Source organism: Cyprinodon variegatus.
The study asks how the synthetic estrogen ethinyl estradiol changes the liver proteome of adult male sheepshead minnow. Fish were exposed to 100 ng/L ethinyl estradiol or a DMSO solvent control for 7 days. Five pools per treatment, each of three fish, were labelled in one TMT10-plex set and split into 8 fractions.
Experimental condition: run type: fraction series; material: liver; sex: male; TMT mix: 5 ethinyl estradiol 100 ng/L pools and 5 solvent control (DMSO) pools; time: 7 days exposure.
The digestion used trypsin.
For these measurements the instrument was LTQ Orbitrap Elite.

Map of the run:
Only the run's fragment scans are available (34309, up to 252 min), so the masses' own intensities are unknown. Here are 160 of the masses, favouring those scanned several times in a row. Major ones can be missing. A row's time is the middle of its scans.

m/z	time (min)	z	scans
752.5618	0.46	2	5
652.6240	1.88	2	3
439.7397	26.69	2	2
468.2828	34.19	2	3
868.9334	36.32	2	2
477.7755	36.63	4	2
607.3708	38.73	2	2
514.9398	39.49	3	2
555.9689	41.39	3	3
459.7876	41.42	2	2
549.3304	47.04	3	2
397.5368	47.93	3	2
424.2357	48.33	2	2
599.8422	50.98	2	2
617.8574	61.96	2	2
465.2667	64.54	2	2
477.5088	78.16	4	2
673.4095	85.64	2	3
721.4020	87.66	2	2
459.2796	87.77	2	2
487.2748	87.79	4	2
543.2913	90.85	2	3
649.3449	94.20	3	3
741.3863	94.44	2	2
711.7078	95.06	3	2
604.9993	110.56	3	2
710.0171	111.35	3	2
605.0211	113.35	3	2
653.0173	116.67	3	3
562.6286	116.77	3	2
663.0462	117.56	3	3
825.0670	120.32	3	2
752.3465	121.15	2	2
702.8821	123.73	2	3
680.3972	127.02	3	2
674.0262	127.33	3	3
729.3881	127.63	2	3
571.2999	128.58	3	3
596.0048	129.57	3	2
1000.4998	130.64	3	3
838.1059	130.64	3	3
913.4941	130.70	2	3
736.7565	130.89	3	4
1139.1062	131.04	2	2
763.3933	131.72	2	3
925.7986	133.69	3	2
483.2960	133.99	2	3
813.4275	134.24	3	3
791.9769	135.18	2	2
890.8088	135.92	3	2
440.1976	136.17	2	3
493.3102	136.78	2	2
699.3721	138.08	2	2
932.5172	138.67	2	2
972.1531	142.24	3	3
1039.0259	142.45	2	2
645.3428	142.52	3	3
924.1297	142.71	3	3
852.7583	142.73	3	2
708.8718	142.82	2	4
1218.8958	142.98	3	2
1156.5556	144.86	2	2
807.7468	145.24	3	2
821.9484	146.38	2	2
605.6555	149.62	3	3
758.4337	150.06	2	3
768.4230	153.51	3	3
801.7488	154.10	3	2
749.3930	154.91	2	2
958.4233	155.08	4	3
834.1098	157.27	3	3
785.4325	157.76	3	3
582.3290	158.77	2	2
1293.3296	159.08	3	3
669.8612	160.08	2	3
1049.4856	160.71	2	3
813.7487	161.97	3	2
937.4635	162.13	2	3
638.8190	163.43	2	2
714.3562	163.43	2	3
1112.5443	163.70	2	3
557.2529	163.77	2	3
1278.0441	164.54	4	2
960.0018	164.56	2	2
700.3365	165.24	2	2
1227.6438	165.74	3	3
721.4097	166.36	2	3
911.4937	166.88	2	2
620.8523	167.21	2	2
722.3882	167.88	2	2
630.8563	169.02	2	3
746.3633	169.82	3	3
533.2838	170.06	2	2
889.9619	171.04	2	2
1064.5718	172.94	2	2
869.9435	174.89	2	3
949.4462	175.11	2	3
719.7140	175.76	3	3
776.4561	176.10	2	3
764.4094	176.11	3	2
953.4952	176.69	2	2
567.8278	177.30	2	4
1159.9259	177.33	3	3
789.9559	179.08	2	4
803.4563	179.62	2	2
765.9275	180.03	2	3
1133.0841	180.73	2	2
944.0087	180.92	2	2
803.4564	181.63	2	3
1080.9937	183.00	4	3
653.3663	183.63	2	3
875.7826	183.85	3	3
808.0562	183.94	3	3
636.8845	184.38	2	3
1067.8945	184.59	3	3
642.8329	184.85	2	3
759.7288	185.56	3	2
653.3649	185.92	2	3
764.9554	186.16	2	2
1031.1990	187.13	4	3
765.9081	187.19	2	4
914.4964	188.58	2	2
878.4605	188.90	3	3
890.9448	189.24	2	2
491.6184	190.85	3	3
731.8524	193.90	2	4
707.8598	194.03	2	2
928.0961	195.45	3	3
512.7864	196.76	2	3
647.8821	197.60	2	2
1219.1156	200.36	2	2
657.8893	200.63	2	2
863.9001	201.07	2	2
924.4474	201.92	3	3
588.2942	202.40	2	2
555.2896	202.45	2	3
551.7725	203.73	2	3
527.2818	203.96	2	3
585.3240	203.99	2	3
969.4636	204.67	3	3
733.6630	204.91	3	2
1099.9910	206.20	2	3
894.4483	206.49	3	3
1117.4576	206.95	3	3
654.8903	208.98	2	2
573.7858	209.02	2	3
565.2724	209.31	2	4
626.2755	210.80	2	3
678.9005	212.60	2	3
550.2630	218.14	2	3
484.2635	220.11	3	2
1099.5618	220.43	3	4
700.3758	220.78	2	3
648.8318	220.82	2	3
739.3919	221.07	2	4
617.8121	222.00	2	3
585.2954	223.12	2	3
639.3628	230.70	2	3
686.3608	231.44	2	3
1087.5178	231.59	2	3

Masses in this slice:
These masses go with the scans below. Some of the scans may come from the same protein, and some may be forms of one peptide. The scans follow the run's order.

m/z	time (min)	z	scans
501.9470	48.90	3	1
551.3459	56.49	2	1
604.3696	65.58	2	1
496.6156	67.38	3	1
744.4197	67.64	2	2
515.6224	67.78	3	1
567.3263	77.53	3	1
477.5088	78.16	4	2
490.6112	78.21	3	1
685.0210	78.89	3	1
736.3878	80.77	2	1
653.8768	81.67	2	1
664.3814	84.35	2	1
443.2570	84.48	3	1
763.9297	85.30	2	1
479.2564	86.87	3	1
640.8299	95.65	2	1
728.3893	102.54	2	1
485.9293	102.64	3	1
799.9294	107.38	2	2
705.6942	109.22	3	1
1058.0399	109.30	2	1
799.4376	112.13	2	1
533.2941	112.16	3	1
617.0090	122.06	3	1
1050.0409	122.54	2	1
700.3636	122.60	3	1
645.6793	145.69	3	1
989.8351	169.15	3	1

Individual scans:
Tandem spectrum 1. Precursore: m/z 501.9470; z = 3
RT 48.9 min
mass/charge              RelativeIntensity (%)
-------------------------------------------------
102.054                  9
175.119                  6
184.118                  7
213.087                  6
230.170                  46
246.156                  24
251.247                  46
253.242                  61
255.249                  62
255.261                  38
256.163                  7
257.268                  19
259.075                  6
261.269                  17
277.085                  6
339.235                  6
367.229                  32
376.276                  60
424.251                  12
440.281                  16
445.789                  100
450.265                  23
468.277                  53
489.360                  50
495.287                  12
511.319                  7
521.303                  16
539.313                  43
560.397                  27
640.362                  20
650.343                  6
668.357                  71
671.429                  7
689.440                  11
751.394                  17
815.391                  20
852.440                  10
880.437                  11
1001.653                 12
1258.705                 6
Leading candidate: [TMT6plex]-HTAEM[Oxidation]EALK[TMT6plex] (99%)
Labelled peaks: 668.357 is b4 | 376.276 is y1 | 468.277 is b2 | 489.360 is y2 | 230.170 is tag ion | 539.313 is b3 | 367.229 is b1 | 560.397 is y3 | 450.265 is b2-H2O | 815.391 is b5 | 640.362 is a4 | 751.394 is b5-CH4SO | 440.281 is a2 | 521.303 is b3-H2O | 689.440 is y4 | 880.437 is b6-CH4SO | 102.054 is E immonium | 511.319 is a3 | 184.118 is b1^2+ | 671.429 is y4-H2O | 259.075 is int EM[Oxidation]-H2O | 339.235 is a1 | 650.343 is b4-H2O | 277.085 is int EM[Oxidation]

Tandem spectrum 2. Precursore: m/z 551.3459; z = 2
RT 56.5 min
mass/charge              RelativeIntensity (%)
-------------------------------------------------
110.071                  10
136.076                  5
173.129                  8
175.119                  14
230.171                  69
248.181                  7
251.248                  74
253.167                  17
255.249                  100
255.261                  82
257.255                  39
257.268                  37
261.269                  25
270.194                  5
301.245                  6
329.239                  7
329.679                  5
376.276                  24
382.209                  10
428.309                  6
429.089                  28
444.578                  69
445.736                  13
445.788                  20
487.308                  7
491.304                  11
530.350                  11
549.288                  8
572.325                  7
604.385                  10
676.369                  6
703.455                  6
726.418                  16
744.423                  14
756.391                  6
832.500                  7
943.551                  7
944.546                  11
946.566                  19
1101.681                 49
Leading candidate: LREVLDK[TMT6plex] (85%)
Labelled peaks: 230.171 is tag ion | 1101.681 is parent | 376.276 is y1 | 253.167 is b2-NH3 | 726.418 is b6 | 491.304 is y2 | 604.385 is y3 | 382.209 is b3-NH3 | 832.500 is y5 | 703.455 is y4 | 270.194 is b2

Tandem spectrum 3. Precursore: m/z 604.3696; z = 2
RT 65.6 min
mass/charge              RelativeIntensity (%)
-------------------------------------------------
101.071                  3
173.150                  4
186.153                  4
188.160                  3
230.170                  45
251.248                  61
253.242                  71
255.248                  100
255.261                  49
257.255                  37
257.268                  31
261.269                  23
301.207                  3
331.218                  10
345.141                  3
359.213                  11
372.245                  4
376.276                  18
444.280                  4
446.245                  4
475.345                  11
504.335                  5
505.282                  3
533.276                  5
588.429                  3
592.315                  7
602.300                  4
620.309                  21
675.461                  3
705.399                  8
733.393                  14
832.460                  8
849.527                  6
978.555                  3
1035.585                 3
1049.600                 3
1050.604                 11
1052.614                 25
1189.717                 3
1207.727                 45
Leading candidate: [TMT6plex]-ESSSIVK[TMT6plex] (99%)
Labelled peaks: 230.170 is tag ion | 1207.727 is parent | 620.309 is b4 | 376.276 is y1 | 733.393 is b5 | 359.213 is b1 | 475.345 is y2 | 331.218 is a1 | 832.460 is b6 | 705.399 is a5 | 592.315 is a4 | 849.527 is y6 | 533.276 is b3 | 446.245 is b2 | 602.300 is b4-H2O | 675.461 is y4 | 588.429 is y3 | 505.282 is a3

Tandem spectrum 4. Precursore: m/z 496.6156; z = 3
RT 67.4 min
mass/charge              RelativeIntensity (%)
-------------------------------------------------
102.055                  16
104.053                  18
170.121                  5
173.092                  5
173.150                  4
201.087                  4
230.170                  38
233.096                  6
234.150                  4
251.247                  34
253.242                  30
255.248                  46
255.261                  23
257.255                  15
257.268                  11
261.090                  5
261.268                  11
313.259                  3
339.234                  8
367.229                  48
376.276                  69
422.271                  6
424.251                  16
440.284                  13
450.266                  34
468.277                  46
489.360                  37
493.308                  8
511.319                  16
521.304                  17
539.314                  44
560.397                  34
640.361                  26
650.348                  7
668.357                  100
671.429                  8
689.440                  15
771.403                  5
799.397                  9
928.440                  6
Against scan 1, this peptide measures about 15.99 Da lighter. Recurring here: scan 1's b1, b2, b3, b4, y1, y2, y3 and y4. Moved by the same mass: scan 1's b5 to 799.397.
Leading candidate: [TMT6plex]-HTAEMEALK[TMT6plex] (99%)
Labelled peaks: 668.357 is b4 | 376.276 is y1 | 367.229 is b1 | 468.277 is b2 | 539.314 is b3 | 230.170 is tag ion | 489.360 is y2 | 450.266 is b2-H2O | 560.397 is y3 | 640.361 is a4 | 104.053 is M immonium | 521.304 is b3-H2O | 102.055 is E immonium | 511.319 is a3 | 689.440 is y4 | 440.284 is a2 | 799.397 is b5 | 339.234 is a1 | 671.429 is y4-H2O | 650.348 is b4-H2O | 928.440 is b6 | 233.096 is int EM-CO | 261.090 is int EM | 771.403 is a5 | 173.092 is int TA | 201.087 is int AE

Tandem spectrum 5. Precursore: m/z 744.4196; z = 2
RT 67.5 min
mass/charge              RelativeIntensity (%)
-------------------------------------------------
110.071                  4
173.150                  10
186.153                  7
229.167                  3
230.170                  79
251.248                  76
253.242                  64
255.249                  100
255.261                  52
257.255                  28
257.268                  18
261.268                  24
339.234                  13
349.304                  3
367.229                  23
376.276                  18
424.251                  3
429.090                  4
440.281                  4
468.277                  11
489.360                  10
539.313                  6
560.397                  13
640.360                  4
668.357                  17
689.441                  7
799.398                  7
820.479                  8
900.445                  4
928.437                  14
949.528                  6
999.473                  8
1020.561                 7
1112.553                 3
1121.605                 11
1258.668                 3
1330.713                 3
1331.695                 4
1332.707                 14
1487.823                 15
The same neutral mass as scan 4, at another charge and at about the same time. Shared peaks include that scan's b3, b4, b5, b6, y1, y2, y3 and y4.
Leading candidate: [TMT6plex]-HTAEMEALK[TMT6plex] (99%)
Labelled peaks: 230.170 is tag ion | 367.229 is b1 | 376.276 is y1 | 668.357 is b4 | 1487.823 is parent | 928.437 is b6 | 339.234 is a1 | 560.397 is y3 | 1121.605 is y8 | 468.277 is b2 | 489.360 is y2 | 999.473 is b7 | 820.479 is y5 | 799.398 is b5 | 689.441 is y4 | 1020.561 is y7 | 539.313 is b3 | 949.528 is y6 | 110.071 is H immonium | 440.281 is a2 | 900.445 is a6 | 640.360 is a4 | 1112.553 is b8

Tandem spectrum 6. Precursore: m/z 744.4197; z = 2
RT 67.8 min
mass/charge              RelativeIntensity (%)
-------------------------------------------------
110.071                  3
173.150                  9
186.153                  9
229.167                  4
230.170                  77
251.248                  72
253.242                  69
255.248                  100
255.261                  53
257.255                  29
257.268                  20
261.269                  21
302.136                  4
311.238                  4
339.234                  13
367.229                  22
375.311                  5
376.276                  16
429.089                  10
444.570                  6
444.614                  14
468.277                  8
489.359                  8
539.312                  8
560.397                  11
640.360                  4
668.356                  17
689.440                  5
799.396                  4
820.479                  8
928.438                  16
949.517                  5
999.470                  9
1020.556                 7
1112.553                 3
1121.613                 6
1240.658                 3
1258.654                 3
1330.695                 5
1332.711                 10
The same neutral mass as scan 4, in a different charge state and at about the same time. The peaks in common include that scan's b3, b4, b5, b6, y1, y2, y3 and y4.
Leading candidate: [TMT6plex]-HTAEMEALK[TMT6plex] (99%)
Labelled peaks: 230.170 is tag ion | 367.229 is b1 | 668.356 is b4 | 928.438 is b6 | 376.276 is y1 | 339.234 is a1 | 560.397 is y3 | 999.470 is b7 | 820.479 is y5 | 468.277 is b2 | 489.359 is y2 | 539.312 is b3 | 1020.556 is y7 | 1121.613 is y8 | 949.517 is y6 | 689.440 is y4 | 799.396 is b5 | 302.136 is int TAE | 640.360 is a4 | 110.071 is H immonium | 1112.553 is b8

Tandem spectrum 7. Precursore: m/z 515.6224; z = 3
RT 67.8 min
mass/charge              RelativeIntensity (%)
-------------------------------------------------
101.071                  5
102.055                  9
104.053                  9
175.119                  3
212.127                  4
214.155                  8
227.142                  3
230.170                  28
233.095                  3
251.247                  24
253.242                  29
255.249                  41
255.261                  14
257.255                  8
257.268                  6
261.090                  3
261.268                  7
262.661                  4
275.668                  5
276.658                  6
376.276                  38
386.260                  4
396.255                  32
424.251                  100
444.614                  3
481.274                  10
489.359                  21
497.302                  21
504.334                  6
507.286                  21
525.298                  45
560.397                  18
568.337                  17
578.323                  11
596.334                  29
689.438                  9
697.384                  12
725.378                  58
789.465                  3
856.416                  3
Against scan 4, this peptide measures about 57.02 Da heavier. Recurring here: that scan's y1, y2, y3 and y4. Moved by the same mass: that scan's b1 to 424.251, b2 to 525.298, b3 to 596.334, b4 to 725.378, b5 to 856.416.
Leading candidate: [TMT6plex]-H[Carbamidomethyl]TAEMEALK[TMT6plex] (90%)
Labelled peaks: 424.251 is b1 | 725.378 is b4 | 525.298 is b2 | 376.276 is y1 | 396.255 is a1 | 596.334 is b3 | 230.170 is tag ion | 489.359 is y2 | 507.286 is b2-H2O | 497.302 is a2 | 560.397 is y3 | 568.337 is a3 | 697.384 is a4 | 578.323 is b3-H2O | 102.055 is E immonium | 689.438 is y4 | 104.053 is M immonium | 856.416 is b5 | 233.095 is int EM-CO | 261.090 is int EM

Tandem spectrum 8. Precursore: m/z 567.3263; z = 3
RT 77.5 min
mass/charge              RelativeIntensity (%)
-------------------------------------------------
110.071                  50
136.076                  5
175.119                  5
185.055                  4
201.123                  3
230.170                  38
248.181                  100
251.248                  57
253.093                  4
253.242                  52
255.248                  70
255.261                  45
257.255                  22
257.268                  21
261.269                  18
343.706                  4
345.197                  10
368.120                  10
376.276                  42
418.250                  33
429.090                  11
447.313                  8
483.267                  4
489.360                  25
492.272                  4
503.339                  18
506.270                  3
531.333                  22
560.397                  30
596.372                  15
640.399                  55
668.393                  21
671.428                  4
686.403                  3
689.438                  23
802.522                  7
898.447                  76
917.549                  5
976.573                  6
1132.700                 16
Leading candidate: [TMT6plex]-TSIHN[Deamidated]DIEALK[TMT6plex] (99%)
Labelled peaks: 898.447 is b6 | 640.399 is a4 | 110.071 is H immonium | 376.276 is y1 | 230.170 is tag ion | 418.250 is b2 | 560.397 is y3 | 489.360 is y2 | 689.438 is y4 | 531.333 is b3 | 668.393 is b4 | 503.339 is a3 | 368.120 is int HN[Deamidated]D | 802.522 is y5 | 917.549 is y6 | 671.428 is y4-H2O | 506.270 is b7^2+

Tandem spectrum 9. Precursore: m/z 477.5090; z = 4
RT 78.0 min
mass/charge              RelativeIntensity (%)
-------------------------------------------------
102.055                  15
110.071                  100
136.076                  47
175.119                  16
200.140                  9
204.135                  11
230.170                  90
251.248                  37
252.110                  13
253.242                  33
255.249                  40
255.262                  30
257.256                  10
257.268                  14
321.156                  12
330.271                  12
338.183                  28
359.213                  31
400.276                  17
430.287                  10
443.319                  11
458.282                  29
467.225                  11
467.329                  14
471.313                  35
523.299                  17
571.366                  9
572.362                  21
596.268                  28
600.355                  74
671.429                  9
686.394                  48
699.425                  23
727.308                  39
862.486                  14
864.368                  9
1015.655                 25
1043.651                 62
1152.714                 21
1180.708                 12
Leading candidate: [TMT6plex]-EVLDK[TMT6plex]HMEEYR (99%)
Labelled peaks: 110.071 is H immonium | 230.170 is tag ion | 1043.651 is b5 | 686.394 is b4 | 136.076 is Y immonium | 727.308 is y5 | 359.213 is b1 | 458.282 is b2 | 596.268 is y4 | 338.183 is y2 | 1015.655 is a5 | 1152.714 is a6 | 175.119 is y1 | 102.055 is E immonium | 321.156 is y2-NH3 | 1180.708 is b6 | 467.225 is y3 | 430.287 is a2 | 864.368 is y6 | 571.366 is b3

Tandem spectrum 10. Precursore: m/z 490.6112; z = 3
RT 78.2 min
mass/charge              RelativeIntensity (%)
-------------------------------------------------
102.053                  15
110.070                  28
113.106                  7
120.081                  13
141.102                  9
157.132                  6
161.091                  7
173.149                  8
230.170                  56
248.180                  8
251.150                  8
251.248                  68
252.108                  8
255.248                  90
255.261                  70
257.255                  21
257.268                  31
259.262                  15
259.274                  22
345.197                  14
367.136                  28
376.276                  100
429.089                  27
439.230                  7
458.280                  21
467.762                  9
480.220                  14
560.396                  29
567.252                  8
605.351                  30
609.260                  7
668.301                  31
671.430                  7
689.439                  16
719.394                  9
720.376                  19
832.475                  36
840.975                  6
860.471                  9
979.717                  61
Compared with scan 8, the neutral mass is about 230.15 Da lighter. Recurring here: that scan's y1, y3 and y4. Moved by the same mass: that scan's b6 to 668.301.
Leading candidate: TSIHNDIEALK[TMT6plex] (99%)
Labelled peaks: 376.276 is y1 | 230.170 is tag ion | 668.301 is b6 | 560.396 is y3 | 110.070 is H immonium | 367.136 is int HND | 689.439 is y4 | 102.053 is E immonium | 480.220 is int IHND | 439.230 is b4 | 161.091 is a2 | 671.430 is y4-H2O

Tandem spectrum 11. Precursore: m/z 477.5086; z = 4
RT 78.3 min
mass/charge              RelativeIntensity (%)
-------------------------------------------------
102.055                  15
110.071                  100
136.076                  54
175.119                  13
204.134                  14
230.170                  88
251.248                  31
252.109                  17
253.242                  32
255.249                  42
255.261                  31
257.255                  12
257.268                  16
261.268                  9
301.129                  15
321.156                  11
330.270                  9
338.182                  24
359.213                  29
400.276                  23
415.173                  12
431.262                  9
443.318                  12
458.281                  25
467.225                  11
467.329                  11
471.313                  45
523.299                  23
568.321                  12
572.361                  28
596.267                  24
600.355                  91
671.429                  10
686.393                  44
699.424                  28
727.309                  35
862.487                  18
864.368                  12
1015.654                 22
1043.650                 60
Same precursor as scan 9 and at about the same time. The peaks in common include scan 9's b4, b5, y1, y2, y3, y4, y5 and y6.
Leading candidate: [TMT6plex]-EVLDK[TMT6plex]HMEEYR (99%)
Labelled peaks: 110.071 is H immonium | 230.170 is tag ion | 1043.650 is b5 | 136.076 is Y immonium | 686.393 is b4 | 727.309 is y5 | 359.213 is b1 | 458.281 is b2 | 596.267 is y4 | 338.182 is y2 | 1015.654 is a5 | 102.055 is E immonium | 175.119 is y1 | 864.368 is y6 | 321.156 is y2-NH3 | 467.225 is y3

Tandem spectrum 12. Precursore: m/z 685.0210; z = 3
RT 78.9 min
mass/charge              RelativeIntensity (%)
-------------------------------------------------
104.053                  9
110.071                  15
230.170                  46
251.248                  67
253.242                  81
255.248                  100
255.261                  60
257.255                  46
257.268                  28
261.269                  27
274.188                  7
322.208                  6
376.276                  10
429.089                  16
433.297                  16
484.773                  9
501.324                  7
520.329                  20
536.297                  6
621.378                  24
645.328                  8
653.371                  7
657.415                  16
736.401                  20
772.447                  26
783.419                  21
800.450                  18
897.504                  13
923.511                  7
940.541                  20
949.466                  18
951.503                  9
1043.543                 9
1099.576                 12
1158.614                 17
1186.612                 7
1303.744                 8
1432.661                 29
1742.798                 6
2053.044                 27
Leading candidate: [TMT6plex]-VGREEPAMSMDTSGK[TMT6plex] (99%)
Labelled peaks: 230.170 is tag ion | 1432.661 is b11 | 2053.044 is parent | 772.447 is a5 | 621.378 is y4 | 783.419 is b5-NH3 | 736.401 is y5 | 520.329 is y3 | 800.450 is b5 | 1158.614 is a9 | 433.297 is y2 | 897.504 is b6 | 1099.576 is b8 | 376.276 is y1 | 484.773 is b7^2+ | 104.053 is M immonium | 951.503 is b7-NH3 | 1186.612 is b9

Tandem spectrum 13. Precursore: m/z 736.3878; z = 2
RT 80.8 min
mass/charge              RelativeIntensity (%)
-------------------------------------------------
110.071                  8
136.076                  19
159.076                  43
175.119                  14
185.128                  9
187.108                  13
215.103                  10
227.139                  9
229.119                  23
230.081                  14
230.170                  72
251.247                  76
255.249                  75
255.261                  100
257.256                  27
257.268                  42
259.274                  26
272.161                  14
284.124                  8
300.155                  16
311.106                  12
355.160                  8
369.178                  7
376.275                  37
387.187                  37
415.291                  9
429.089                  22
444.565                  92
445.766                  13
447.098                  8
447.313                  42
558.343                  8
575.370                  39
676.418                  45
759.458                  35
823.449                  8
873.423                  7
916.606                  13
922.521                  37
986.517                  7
Leading candidate: SAIDVYM[Oxidation]TQAK[TMT6plex] (99%)
Labelled peaks: 230.170 is tag ion | 676.418 is y4 | 159.076 is b2 | 447.313 is y2 | 575.370 is y3 | 922.521 is y6-CH4SO | 387.187 is b4 | 376.275 is y1 | 759.458 is y5-CH4SO | 136.076 is Y immonium | 300.155 is int AID | 272.161 is b3 | 558.343 is y3-NH3 | 823.449 is y5 | 369.178 is b4-H2O | 986.517 is y6

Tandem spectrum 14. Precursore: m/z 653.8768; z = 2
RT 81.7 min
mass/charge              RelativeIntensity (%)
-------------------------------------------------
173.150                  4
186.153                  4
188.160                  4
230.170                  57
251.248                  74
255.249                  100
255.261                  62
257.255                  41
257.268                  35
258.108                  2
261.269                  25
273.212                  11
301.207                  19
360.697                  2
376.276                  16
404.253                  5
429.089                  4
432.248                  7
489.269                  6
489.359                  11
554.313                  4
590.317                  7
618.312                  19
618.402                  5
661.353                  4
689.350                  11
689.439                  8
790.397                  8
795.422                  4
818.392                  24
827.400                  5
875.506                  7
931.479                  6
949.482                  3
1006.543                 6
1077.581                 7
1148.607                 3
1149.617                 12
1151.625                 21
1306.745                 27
Leading candidate: [TMT6plex]-AMGEAEIK[TMT6plex] (99%)
Labelled peaks: 230.170 is tag ion | 1306.745 is parent | 818.392 is b6 | 301.207 is b1 | 618.312 is b4 | 376.276 is y1 | 689.350 is b5 | 273.212 is a1 | 489.359 is y2 | 790.397 is a6 | 689.439 is y4 | 590.317 is a4 | 432.248 is b2 | 875.506 is y6 | 489.269 is b3 | 931.479 is b7 | 1006.543 is y7 | 404.253 is a2 | 618.402 is y3 | 661.353 is a5 | 258.108 is int GEA

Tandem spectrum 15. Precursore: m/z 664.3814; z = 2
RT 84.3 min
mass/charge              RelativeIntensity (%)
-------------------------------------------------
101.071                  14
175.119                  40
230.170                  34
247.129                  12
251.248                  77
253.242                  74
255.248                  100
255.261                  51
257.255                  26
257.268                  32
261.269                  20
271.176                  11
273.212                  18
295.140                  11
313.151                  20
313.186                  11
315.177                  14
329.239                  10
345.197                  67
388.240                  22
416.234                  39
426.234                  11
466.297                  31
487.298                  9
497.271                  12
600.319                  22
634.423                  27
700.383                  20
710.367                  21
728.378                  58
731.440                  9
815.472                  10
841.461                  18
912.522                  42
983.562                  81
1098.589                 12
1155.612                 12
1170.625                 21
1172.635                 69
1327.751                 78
Leading candidate: [TMT6plex]-DAPSQLAQIR (99%)
Labelled peaks: 983.562 is y9 | 1327.751 is parent | 345.197 is b1 | 728.378 is b5 | 912.522 is y8 | 175.119 is y1 | 416.234 is b2 | 230.170 is tag ion | 388.240 is a2 | 600.319 is b4 | 710.367 is b5-H2O | 313.151 is int PSQ | 700.383 is a5 | 841.461 is b6 | 101.071 is Q immonium | 497.271 is int PSQLA | 426.234 is int PSQL | 295.140 is int PSQ-H2O | 271.176 is y2-NH3 | 313.186 is int QLA | 815.472 is y7 | 487.298 is y4

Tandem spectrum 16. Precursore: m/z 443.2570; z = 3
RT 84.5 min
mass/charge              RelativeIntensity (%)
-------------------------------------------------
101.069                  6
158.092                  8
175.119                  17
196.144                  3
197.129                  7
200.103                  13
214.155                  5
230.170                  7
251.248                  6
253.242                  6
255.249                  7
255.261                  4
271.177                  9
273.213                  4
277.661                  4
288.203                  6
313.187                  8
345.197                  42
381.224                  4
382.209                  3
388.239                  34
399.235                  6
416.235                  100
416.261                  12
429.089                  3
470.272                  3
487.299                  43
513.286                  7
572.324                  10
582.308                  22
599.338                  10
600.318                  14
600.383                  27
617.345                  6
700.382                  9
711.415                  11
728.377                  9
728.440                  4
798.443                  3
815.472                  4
Same neutral mass as scan 15, in a different charge state and at about the same time. The peaks in common include scan 15's b1, b2, b4, b5, y1, y4 and y7.
Leading candidate: [TMT6plex]-DAPSQLAQIR (99%)
Labelled peaks: 416.235 is b2 | 487.299 is y4 | 345.197 is b1 | 388.239 is a2 | 600.383 is y5 | 582.308 is b4-H2O | 175.119 is y1 | 600.318 is b4 | 200.103 is int AQ | 416.261 is y3 | 711.415 is y6-NH3 | 572.324 is a4 | 700.382 is a5 | 271.177 is y2-NH3 | 728.377 is b5 | 313.187 is int QLA | 158.092 is y1-NH3 | 230.170 is tag ion | 513.286 is b3 | 288.203 is y2 | 399.235 is y3-NH3 | 728.440 is y6 | 815.472 is y7 | 470.272 is y4-NH3 | 798.443 is y7-NH3

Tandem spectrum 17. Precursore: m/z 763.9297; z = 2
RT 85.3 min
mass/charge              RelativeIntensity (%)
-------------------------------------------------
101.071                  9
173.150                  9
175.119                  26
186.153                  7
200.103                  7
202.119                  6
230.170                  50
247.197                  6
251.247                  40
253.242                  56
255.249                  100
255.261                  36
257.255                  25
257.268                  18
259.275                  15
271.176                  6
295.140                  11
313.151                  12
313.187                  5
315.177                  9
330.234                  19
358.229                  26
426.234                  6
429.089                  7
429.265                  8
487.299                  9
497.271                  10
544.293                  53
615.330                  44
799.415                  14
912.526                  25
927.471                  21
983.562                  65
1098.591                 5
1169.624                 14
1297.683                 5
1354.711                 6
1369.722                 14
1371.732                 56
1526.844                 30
Relative to scan 16, this peptide measures about 199.10 Da heavier. The peaks in common include scan 16's y1 and y4. Shifted by that mass: scan 16's b1 to 544.293 (b3 here), b2 to 615.330 (b4 here), b4 to 799.415 (b6 here), b5 to 927.471 (b7 here).
Leading candidate: [TMT6plex]-QADAPSQLAQIR (99%)
Labelled peaks: 983.562 is y9 | 544.293 is b3 | 230.170 is tag ion | 615.330 is b4 | 1526.844 is parent | 358.229 is b1 | 175.119 is y1 | 912.526 is y8 | 927.471 is b7 | 330.234 is a1 | 1169.624 is y11 | 799.415 is b6 | 313.151 is int PSQ | 295.140 is int PSQ-H2O | 497.271 is int PSQLA | 487.299 is y4 | 101.071 is Q immonium | 429.265 is b2 | 271.176 is y2-NH3 | 426.234 is int PSQL | 1098.591 is y10 | 313.187 is int QLA

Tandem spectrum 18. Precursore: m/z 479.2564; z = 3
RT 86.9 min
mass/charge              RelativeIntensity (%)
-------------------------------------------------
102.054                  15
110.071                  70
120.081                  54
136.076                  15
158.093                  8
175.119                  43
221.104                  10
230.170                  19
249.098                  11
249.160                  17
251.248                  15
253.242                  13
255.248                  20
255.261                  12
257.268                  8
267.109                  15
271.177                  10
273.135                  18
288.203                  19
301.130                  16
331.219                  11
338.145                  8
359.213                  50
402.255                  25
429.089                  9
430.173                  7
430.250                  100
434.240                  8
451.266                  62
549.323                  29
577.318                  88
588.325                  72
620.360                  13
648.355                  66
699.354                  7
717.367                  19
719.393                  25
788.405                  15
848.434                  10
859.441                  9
Leading candidate: [TMT6plex]-EAFAAEHYLR (99%)
Labelled peaks: 430.250 is b2 | 577.318 is b3 | 588.325 is y4 | 110.071 is H immonium | 648.355 is b4 | 451.266 is y3 | 120.081 is F immonium | 359.213 is b1 | 175.119 is y1 | 549.323 is a3 | 719.393 is b5 | 402.255 is a2 | 230.170 is tag ion | 717.367 is y5 | 288.203 is y2 | 273.135 is int HY-CO | 301.130 is int HY | 788.405 is y6 | 267.109 is int EH | 102.054 is E immonium | 136.076 is Y immonium | 620.360 is a4 | 331.219 is a1 | 249.098 is int EH-H2O | 271.177 is y2-NH3 | 848.434 is b6 | 859.441 is y7 | 338.145 is int AEH | 434.240 is y3-NH3 | 158.093 is y1-NH3 | 430.173 is int EHY | 699.354 is y5-H2O

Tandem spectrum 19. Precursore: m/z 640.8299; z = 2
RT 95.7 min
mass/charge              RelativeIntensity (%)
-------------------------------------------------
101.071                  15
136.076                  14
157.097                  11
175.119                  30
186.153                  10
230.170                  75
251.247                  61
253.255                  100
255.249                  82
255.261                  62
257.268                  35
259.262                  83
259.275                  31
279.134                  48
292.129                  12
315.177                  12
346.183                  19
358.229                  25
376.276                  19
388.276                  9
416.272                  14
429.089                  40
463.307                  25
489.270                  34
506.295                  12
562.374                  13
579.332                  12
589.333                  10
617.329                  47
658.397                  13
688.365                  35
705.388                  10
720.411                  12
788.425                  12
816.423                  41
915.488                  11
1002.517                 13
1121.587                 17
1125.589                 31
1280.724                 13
Leading candidate: [TMT6plex]-QMQAQVSPY (99%)
Labelled peaks: 230.170 is tag ion | 279.134 is y2 | 617.329 is b3 | 816.423 is b5 | 688.365 is b4 | 489.270 is b2 | 358.229 is b1 | 101.071 is Q immonium | 136.076 is Y immonium | 1002.517 is b7 | 788.425 is a5 | 915.488 is b6 | 589.333 is a3

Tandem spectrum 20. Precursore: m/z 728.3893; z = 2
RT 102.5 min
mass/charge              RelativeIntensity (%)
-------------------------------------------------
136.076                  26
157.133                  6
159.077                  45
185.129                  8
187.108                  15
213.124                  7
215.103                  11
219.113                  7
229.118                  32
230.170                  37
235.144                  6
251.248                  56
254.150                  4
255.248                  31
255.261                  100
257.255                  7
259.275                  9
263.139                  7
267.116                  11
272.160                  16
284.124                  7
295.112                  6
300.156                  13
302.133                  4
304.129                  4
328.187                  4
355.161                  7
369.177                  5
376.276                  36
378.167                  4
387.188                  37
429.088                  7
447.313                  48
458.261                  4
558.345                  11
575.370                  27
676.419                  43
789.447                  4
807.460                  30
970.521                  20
Against scan 13, this peptide measures about 16.00 Da lighter. Recurring here: scan 13's b2, b3, b4, y1, y2, y3 and y4. Moved by the same mass: scan 13's y5 to 807.460, y6 to 970.521.
Leading candidate: SAIDVYMTQAK[TMT6plex] (99%)
Labelled peaks: 447.313 is y2 | 159.077 is b2 | 676.419 is y4 | 230.170 is tag ion | 387.188 is b4 | 376.276 is y1 | 229.118 is int ID | 807.460 is y5 | 575.370 is y3 | 136.076 is Y immonium | 970.521 is y6 | 272.160 is b3 | 187.108 is int DV-CO | 300.156 is int AID | 558.345 is y3-NH3 | 267.116 is int YM-CO | 215.103 is int DV | 185.129 is int AI | 263.139 is int VY | 295.112 is int YM | 157.133 is int AI-CO | 235.144 is int VY-CO | 369.177 is b4-H2O | 789.447 is y5-H2O | 328.187 is int IDV | 254.150 is b3-H2O | 378.167 is int DVY

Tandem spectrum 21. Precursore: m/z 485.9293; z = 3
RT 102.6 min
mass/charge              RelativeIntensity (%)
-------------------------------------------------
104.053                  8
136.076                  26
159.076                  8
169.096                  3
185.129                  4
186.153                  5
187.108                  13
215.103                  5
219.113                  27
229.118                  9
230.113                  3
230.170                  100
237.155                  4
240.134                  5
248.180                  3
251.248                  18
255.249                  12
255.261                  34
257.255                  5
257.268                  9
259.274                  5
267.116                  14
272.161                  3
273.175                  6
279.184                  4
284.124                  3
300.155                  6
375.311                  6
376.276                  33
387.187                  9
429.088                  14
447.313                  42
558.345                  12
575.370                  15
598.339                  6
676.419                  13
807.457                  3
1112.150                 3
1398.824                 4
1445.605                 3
The same neutral mass as scan 20, at another charge and at about the same time. The peaks in common include scan 20's b2, b3, b4, y1, y2, y3, y4 and y5.
Leading candidate: SAIDVYMTQAK[TMT6plex] (99%)
Labelled peaks: 230.170 is tag ion | 447.313 is y2 | 376.276 is y1 | 136.076 is Y immonium | 575.370 is y3 | 676.419 is y4 | 558.345 is y3-NH3 | 387.187 is b4 | 159.076 is b2 | 104.053 is M immonium | 300.155 is int AID | 807.457 is y5 | 272.161 is b3

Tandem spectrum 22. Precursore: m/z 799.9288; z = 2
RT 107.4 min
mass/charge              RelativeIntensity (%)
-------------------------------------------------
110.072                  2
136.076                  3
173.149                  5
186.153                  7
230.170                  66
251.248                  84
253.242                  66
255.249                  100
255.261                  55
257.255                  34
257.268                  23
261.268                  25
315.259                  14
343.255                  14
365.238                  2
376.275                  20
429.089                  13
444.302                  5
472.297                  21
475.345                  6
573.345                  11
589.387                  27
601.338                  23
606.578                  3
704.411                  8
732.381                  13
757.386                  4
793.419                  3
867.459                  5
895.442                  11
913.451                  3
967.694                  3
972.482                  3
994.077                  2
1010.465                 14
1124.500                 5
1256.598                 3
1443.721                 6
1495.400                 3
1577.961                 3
Leading candidate: [TMT6plex]-LEEMYN[Deamidated]NVK[TMT6plex] (99%)
Labelled peaks: 230.170 is tag ion | 589.387 is y3 | 601.338 is b3 | 472.297 is b2 | 376.275 is y1 | 343.255 is b1 | 1010.465 is b6 | 315.259 is a1 | 732.381 is b4 | 573.345 is a3 | 895.442 is b5 | 704.411 is y4 | 475.345 is y2 | 1124.500 is b7 | 444.302 is a2 | 1256.598 is y8 | 136.076 is Y immonium

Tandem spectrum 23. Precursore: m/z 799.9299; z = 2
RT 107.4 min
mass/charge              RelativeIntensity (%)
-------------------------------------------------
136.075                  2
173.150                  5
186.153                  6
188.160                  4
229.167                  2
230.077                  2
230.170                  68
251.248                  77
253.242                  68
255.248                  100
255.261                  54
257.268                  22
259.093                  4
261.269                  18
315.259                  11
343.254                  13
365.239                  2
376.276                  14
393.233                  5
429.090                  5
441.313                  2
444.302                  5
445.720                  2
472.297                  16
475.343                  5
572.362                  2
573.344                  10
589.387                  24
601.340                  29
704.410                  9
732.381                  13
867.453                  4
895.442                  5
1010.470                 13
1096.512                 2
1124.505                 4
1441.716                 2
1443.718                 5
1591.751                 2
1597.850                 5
Same precursor as scan 22 and at about the same time. Recurring here: scan 22's b4, b5, b6, b7, y1, y2, y3 and y4.
Leading candidate: [TMT6plex]-LEEMYN[Deamidated]NVK[TMT6plex] (99%)
Labelled peaks: 230.170 is tag ion | 601.340 is b3 | 589.387 is y3 | 472.297 is b2 | 376.276 is y1 | 1010.470 is b6 | 732.381 is b4 | 343.254 is b1 | 315.259 is a1 | 573.344 is a3 | 704.410 is y4 | 475.343 is y2 | 895.442 is b5 | 444.302 is a2 | 867.453 is a5 | 1124.505 is b7 | 1096.512 is a7 | 572.362 is y3-NH3 | 136.075 is Y immonium

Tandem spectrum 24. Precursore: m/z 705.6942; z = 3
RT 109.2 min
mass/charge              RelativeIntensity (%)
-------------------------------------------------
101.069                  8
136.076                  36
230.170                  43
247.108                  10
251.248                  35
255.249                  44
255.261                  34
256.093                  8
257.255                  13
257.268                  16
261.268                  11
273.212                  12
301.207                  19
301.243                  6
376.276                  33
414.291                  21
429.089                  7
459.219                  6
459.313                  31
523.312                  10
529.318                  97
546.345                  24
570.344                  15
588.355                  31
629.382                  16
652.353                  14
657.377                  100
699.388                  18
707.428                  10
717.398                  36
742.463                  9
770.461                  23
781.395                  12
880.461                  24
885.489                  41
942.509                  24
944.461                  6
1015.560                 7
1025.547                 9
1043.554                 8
Leading candidate: [TMT6plex]-ALDQLDGTQYEEM[Oxidation]K[TMT6plex] (99%)
Labelled peaks: 657.377 is b4 | 529.318 is b3 | 230.170 is tag ion | 885.489 is b6 | 136.076 is Y immonium | 717.398 is y4-CH4SO | 376.276 is y1 | 459.313 is y2-CH4SO | 588.355 is y3-CH4SO | 880.461 is y5-CH4SO | 942.509 is b7 | 770.461 is b5 | 414.291 is b2 | 301.207 is b1 | 629.382 is a4 | 652.353 is y3 | 781.395 is y4 | 273.212 is a1 | 523.312 is y2 | 1025.547 is b8-H2O | 742.463 is a5 | 1043.554 is b8 | 1015.560 is a8 | 944.461 is y5

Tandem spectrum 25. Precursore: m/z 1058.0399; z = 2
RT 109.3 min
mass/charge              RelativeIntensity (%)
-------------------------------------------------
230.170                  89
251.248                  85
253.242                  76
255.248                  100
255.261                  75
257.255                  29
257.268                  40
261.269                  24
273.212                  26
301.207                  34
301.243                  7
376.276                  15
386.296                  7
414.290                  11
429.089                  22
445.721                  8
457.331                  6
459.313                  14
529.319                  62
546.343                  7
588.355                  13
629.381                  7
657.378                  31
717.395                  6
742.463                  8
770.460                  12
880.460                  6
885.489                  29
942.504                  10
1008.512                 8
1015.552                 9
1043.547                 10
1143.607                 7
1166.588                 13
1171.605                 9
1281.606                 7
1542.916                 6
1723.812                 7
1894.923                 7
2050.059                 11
Same neutral mass as scan 24, at another charge and at about the same time. Recurring here: scan 24's b2, b3, b4, b5, b6, b7, b8 and y1.
Leading candidate: [TMT6plex]-ALDQLDGTQYEEM[Oxidation]K[TMT6plex] (99%)
Labelled peaks: 230.170 is tag ion | 529.319 is b3 | 301.207 is b1 | 657.378 is b4 | 885.489 is b6 | 273.212 is a1 | 376.276 is y1 | 459.313 is y2-CH4SO | 588.355 is y3-CH4SO | 1166.588 is y8-CH4SO | 770.460 is b5 | 414.290 is b2 | 1043.547 is b8 | 942.504 is b7 | 1171.605 is b9 | 742.463 is a5 | 1281.606 is y9-CH4SO | 386.296 is a2 | 629.381 is a4 | 717.395 is y4-CH4SO | 880.460 is y5-CH4SO

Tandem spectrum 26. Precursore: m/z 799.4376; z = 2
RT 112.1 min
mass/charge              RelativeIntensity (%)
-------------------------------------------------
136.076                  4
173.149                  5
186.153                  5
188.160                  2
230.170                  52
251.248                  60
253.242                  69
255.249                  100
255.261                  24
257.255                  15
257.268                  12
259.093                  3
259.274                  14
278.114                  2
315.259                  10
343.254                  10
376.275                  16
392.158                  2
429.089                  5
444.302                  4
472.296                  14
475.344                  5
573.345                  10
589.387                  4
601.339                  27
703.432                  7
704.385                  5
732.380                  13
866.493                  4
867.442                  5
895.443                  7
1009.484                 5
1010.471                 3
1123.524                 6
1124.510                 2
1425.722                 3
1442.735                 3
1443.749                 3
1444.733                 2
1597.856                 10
Relative to scan 22, the neutral mass is about 0.98 Da lighter. The peaks in common include that scan's b1, b2, b3, b4, b5, y1, y2 and y3. Moved by the same mass: scan 22's b6 to 1009.484, b7 to 1123.524, y4 to 703.432.
Leading candidate: [TMT6plex]-LEEMYNNVK[TMT6plex] (99%)
Labelled peaks: 230.170 is tag ion | 601.339 is b3 | 376.275 is y1 | 472.296 is b2 | 732.380 is b4 | 1597.856 is parent | 343.254 is b1 | 315.259 is a1 | 573.345 is a3 | 895.443 is b5 | 703.432 is y4 | 1123.524 is b7 | 1009.484 is b6 | 704.385 is a4 | 867.442 is a5 | 475.344 is y2 | 444.302 is a2 | 589.387 is y3 | 136.076 is Y immonium | 866.493 is y5 | 392.158 is int YNN

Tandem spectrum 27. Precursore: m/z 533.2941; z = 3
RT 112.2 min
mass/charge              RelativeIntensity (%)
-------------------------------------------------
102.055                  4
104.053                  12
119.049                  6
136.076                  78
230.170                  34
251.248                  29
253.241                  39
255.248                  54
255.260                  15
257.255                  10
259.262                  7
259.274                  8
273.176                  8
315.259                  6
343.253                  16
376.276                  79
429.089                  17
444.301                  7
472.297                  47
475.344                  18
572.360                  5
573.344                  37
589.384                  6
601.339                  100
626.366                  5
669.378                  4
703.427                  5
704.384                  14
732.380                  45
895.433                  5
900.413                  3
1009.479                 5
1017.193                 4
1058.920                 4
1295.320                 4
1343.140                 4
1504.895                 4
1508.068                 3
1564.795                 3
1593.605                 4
Same neutral mass as scan 26, at another charge and at about the same time. Recurring here: that scan's b3, b4, b5, b6, y1, y2, y3 and y4.
Leading candidate: [TMT6plex]-LEEMYNNVK[TMT6plex] (99%)
Labelled peaks: 601.339 is b3 | 376.276 is y1 | 136.076 is Y immonium | 472.297 is b2 | 732.380 is b4 | 573.344 is a3 | 230.170 is tag ion | 475.344 is y2 | 343.253 is b1 | 704.384 is a4 | 104.053 is M immonium | 444.301 is a2 | 315.259 is a1 | 589.384 is y3 | 572.360 is y3-NH3 | 703.427 is y4 | 1009.479 is b6 | 895.433 is b5 | 102.055 is E immonium

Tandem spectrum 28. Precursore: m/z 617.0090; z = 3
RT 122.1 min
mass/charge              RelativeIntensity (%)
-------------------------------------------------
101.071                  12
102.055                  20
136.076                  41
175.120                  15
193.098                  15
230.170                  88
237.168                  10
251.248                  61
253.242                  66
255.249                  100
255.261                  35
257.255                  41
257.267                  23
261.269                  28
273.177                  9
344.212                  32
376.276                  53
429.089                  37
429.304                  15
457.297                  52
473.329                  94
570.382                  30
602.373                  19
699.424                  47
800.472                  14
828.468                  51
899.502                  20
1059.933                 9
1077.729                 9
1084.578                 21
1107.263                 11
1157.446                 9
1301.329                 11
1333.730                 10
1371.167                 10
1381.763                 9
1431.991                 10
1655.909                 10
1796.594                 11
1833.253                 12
Leading candidate: [TMT6plex]-NILEEAQGYEPK[TMT6plex] (99%)
Labelled peaks: 473.329 is y2 | 230.170 is tag ion | 376.276 is y1 | 457.297 is b2 | 828.468 is b5 | 699.424 is b4 | 136.076 is Y immonium | 344.212 is b1 | 570.382 is b3 | 1084.578 is b8 | 899.502 is b6 | 102.055 is E immonium | 602.373 is y3 | 429.304 is a2 | 800.472 is a5 | 101.071 is Q immonium | 237.168 is y2^2+

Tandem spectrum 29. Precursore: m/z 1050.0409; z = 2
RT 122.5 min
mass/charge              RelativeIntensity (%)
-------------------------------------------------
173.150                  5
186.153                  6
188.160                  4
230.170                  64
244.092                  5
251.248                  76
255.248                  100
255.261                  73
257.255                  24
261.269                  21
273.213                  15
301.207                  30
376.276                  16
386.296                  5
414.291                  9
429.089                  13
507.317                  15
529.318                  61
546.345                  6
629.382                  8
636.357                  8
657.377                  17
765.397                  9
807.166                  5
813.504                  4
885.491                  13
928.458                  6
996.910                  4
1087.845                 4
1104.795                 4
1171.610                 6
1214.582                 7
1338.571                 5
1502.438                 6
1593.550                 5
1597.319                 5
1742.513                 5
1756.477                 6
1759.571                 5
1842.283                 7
Against scan 24, the neutral mass is about 15.99 Da lighter. The peaks in common include scan 24's b1, b2, b3, b4, b6 and y1. Shifted by that mass: that scan's y2 to 507.317, y3 to 636.357, y4 to 765.397, y5 to 928.458.
Leading candidate: [TMT6plex]-ALDQLDGTQYEEMK[TMT6plex] (99%)
Labelled peaks: 230.170 is tag ion | 529.318 is b3 | 301.207 is b1 | 657.377 is b4 | 376.276 is y1 | 273.213 is a1 | 507.317 is y2 | 885.491 is b6 | 414.291 is b2 | 765.397 is y4 | 629.382 is a4 | 636.357 is y3 | 1214.582 is y8 | 928.458 is y5 | 1171.610 is b9 | 386.296 is a2

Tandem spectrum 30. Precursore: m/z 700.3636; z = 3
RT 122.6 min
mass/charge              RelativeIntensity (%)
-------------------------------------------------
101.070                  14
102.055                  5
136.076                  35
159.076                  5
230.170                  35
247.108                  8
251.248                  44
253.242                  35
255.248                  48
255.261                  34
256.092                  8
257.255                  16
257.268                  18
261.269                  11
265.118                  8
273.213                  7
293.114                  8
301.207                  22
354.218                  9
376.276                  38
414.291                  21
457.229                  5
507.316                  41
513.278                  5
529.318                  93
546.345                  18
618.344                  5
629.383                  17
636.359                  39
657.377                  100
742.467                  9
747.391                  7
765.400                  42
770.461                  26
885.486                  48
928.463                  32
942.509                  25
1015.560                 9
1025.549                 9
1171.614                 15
The same neutral mass as scan 29, at another charge and at about the same time. Shared peaks include scan 29's b4, b6, b9, y1, y2, y3, y4 and y5.
Leading candidate: [TMT6plex]-ALDQLDGTQYEEMK[TMT6plex] (99%)
Labelled peaks: 657.377 is b4 | 529.318 is b3 | 885.486 is b6 | 765.400 is y4 | 507.316 is y2 | 636.359 is y3 | 376.276 is y1 | 136.076 is Y immonium | 230.170 is tag ion | 928.463 is y5 | 770.461 is b5 | 942.509 is b7 | 301.207 is b1 | 414.291 is b2 | 629.383 is a4 | 1171.614 is b9 | 101.070 is Q immonium | 742.467 is a5 | 1025.549 is b8-H2O | 293.114 is int YE | 265.118 is int YE-CO | 273.213 is a1 | 747.391 is y4-H2O | 159.076 is int GT | 102.055 is E immonium | 618.344 is y3-H2O

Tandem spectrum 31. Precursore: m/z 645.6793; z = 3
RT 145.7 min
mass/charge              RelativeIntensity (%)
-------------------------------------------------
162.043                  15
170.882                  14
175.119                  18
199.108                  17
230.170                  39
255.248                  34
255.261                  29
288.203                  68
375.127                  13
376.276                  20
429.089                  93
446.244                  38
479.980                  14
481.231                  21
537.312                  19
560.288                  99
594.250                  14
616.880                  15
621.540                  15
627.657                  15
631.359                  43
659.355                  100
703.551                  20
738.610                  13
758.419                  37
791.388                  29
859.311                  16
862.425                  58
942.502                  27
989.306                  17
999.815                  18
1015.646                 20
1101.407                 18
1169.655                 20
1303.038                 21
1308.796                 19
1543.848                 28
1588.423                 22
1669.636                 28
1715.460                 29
Leading candidate: [TMT6plex]-TDNVVTTIAESTADLR (99%)
Labelled peaks: 659.355 is b4 | 560.288 is b3 | 288.203 is y2 | 862.425 is y8 | 631.359 is a4 | 230.170 is tag ion | 446.244 is b2 | 758.419 is b5 | 791.388 is y7 | 942.502 is b7-H2O | 175.119 is y1

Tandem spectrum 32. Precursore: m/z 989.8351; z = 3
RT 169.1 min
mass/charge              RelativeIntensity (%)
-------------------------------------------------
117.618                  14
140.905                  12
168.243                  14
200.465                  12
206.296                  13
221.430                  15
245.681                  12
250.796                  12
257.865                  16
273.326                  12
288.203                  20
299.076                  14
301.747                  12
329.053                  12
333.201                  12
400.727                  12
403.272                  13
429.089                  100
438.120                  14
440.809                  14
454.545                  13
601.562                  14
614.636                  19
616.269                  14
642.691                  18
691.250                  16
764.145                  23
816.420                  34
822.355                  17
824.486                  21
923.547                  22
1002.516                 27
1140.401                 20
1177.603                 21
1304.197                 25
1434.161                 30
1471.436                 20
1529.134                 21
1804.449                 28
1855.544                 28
Leading candidate: [TMT6plex]-QMQAQVSPYTDNVVTTIAESTADLR (60%)
Labelled peaks: 816.420 is b5 | 1002.516 is b7 | 1177.603 is y11 | 288.203 is y2

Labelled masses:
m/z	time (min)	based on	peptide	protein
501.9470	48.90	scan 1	[TMT6plex]-HTAEM[Oxidation]EALK[TMT6plex]	Apolipoprotein A-Ib (A0A3Q2D4Y7)
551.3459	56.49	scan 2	LREVLDK[TMT6plex]	Apolipoprotein A-Ib (A0A3Q2D4Y7)
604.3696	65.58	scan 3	[TMT6plex]-ESSSIVK[TMT6plex]	Coatomer subunit beta' (A0A3Q2EGM5)
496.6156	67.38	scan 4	[TMT6plex]-HTAEMEALK[TMT6plex]	Apolipoprotein A-Ib (A0A3Q2D4Y7)
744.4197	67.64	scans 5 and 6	[TMT6plex]-HTAEMEALK[TMT6plex]	Apolipoprotein A-Ib (A0A3Q2D4Y7)
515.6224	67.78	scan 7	[TMT6plex]-H[Carbamidomethyl]TAEMEALK[TMT6plex]	Apolipoprotein A-Ib (A0A3Q2D4Y7)
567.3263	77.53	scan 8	[TMT6plex]-TSIHN[Deamidated]DIEALK[TMT6plex]	Apolipoprotein A-Ib (A0A3Q2D4Y7)
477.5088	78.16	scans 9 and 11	[TMT6plex]-EVLDK[TMT6plex]HMEEYR	Apolipoprotein A-Ib (A0A3Q2D4Y7)
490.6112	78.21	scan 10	TSIHNDIEALK[TMT6plex]	Apolipoprotein A-Ib (A0A3Q2D4Y7)
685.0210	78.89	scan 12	[TMT6plex]-VGREEPAMSMDTSGK[TMT6plex]	Coatomer subunit beta' (A0A3Q2EGM5)
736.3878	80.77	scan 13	SAIDVYM[Oxidation]TQAK[TMT6plex]	Apolipoprotein A-Ib (A0A3Q2D4Y7)
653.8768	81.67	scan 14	[TMT6plex]-AMGEAEIK[TMT6plex]	Coatomer subunit beta' (A0A3Q2EGM5)
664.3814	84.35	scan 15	[TMT6plex]-DAPSQLAQIR	Apolipoprotein A-Ib (A0A3Q2D4Y7)
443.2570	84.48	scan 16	[TMT6plex]-DAPSQLAQIR	Apolipoprotein A-Ib (A0A3Q2D4Y7)
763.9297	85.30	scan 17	[TMT6plex]-QADAPSQLAQIR	Apolipoprotein A-Ib (A0A3Q2D4Y7)
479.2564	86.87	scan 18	[TMT6plex]-EAFAAEHYLR	Coatomer subunit beta' (A0A3Q2EGM5)
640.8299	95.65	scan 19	[TMT6plex]-QMQAQVSPY	Apolipoprotein A-Ib (A0A3Q2D4Y7)
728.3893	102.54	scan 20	SAIDVYMTQAK[TMT6plex]	Apolipoprotein A-Ib (A0A3Q2D4Y7)
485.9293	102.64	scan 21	SAIDVYMTQAK[TMT6plex]	Apolipoprotein A-Ib (A0A3Q2D4Y7)
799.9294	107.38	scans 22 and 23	[TMT6plex]-LEEMYN[Deamidated]NVK[TMT6plex]	Apolipoprotein A-Ib (A0A3Q2D4Y7)
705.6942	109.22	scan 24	[TMT6plex]-ALDQLDGTQYEEM[Oxidation]K[TMT6plex]	Apolipoprotein A-Ib (A0A3Q2D4Y7)
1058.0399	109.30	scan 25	[TMT6plex]-ALDQLDGTQYEEM[Oxidation]K[TMT6plex]	Apolipoprotein A-Ib (A0A3Q2D4Y7)
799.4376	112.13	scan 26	[TMT6plex]-LEEMYNNVK[TMT6plex]	Apolipoprotein A-Ib (A0A3Q2D4Y7)
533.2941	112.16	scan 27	[TMT6plex]-LEEMYNNVK[TMT6plex]	Apolipoprotein A-Ib (A0A3Q2D4Y7)
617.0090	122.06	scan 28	[TMT6plex]-NILEEAQGYEPK[TMT6plex]	Coatomer subunit beta' (A0A3Q2EGM5)
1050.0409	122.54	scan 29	[TMT6plex]-ALDQLDGTQYEEMK[TMT6plex]	Apolipoprotein A-Ib (A0A3Q2D4Y7)
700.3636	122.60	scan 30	[TMT6plex]-ALDQLDGTQYEEMK[TMT6plex]	Apolipoprotein A-Ib (A0A3Q2D4Y7)
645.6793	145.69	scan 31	[TMT6plex]-TDNVVTTIAESTADLR	Apolipoprotein A-Ib (A0A3Q2D4Y7)
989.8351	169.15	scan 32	[TMT6plex]-QMQAQVSPYTDNVVTTIAESTADLR (uncertain)	Apolipoprotein A-Ib (A0A3Q2D4Y7), if the peptide is right

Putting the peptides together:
- Scans 1, 2, 4, 5, 6, 7, 8, 9, 10, 11, 13, 15, 16, 17, 19, 20, 21, 22, 23, 24, 25, 26, 27, 29, 30 and 31: 11 peptides of Apolipoprotein A-Ib (A0A3Q2D4Y7). These scans cover residues 22-44, 50-63, 70-114, 124-136 and 150-158 of its 263 residues. Scan 32 may belong here too.
- Scans 3, 12, 14, 18 and 28: 5 peptides of Coatomer subunit beta' (A0A3Q2EGM5). These scans cover residues 299-313, 329-336, 407-413, 803-812 and 835-846 of its 934 residues.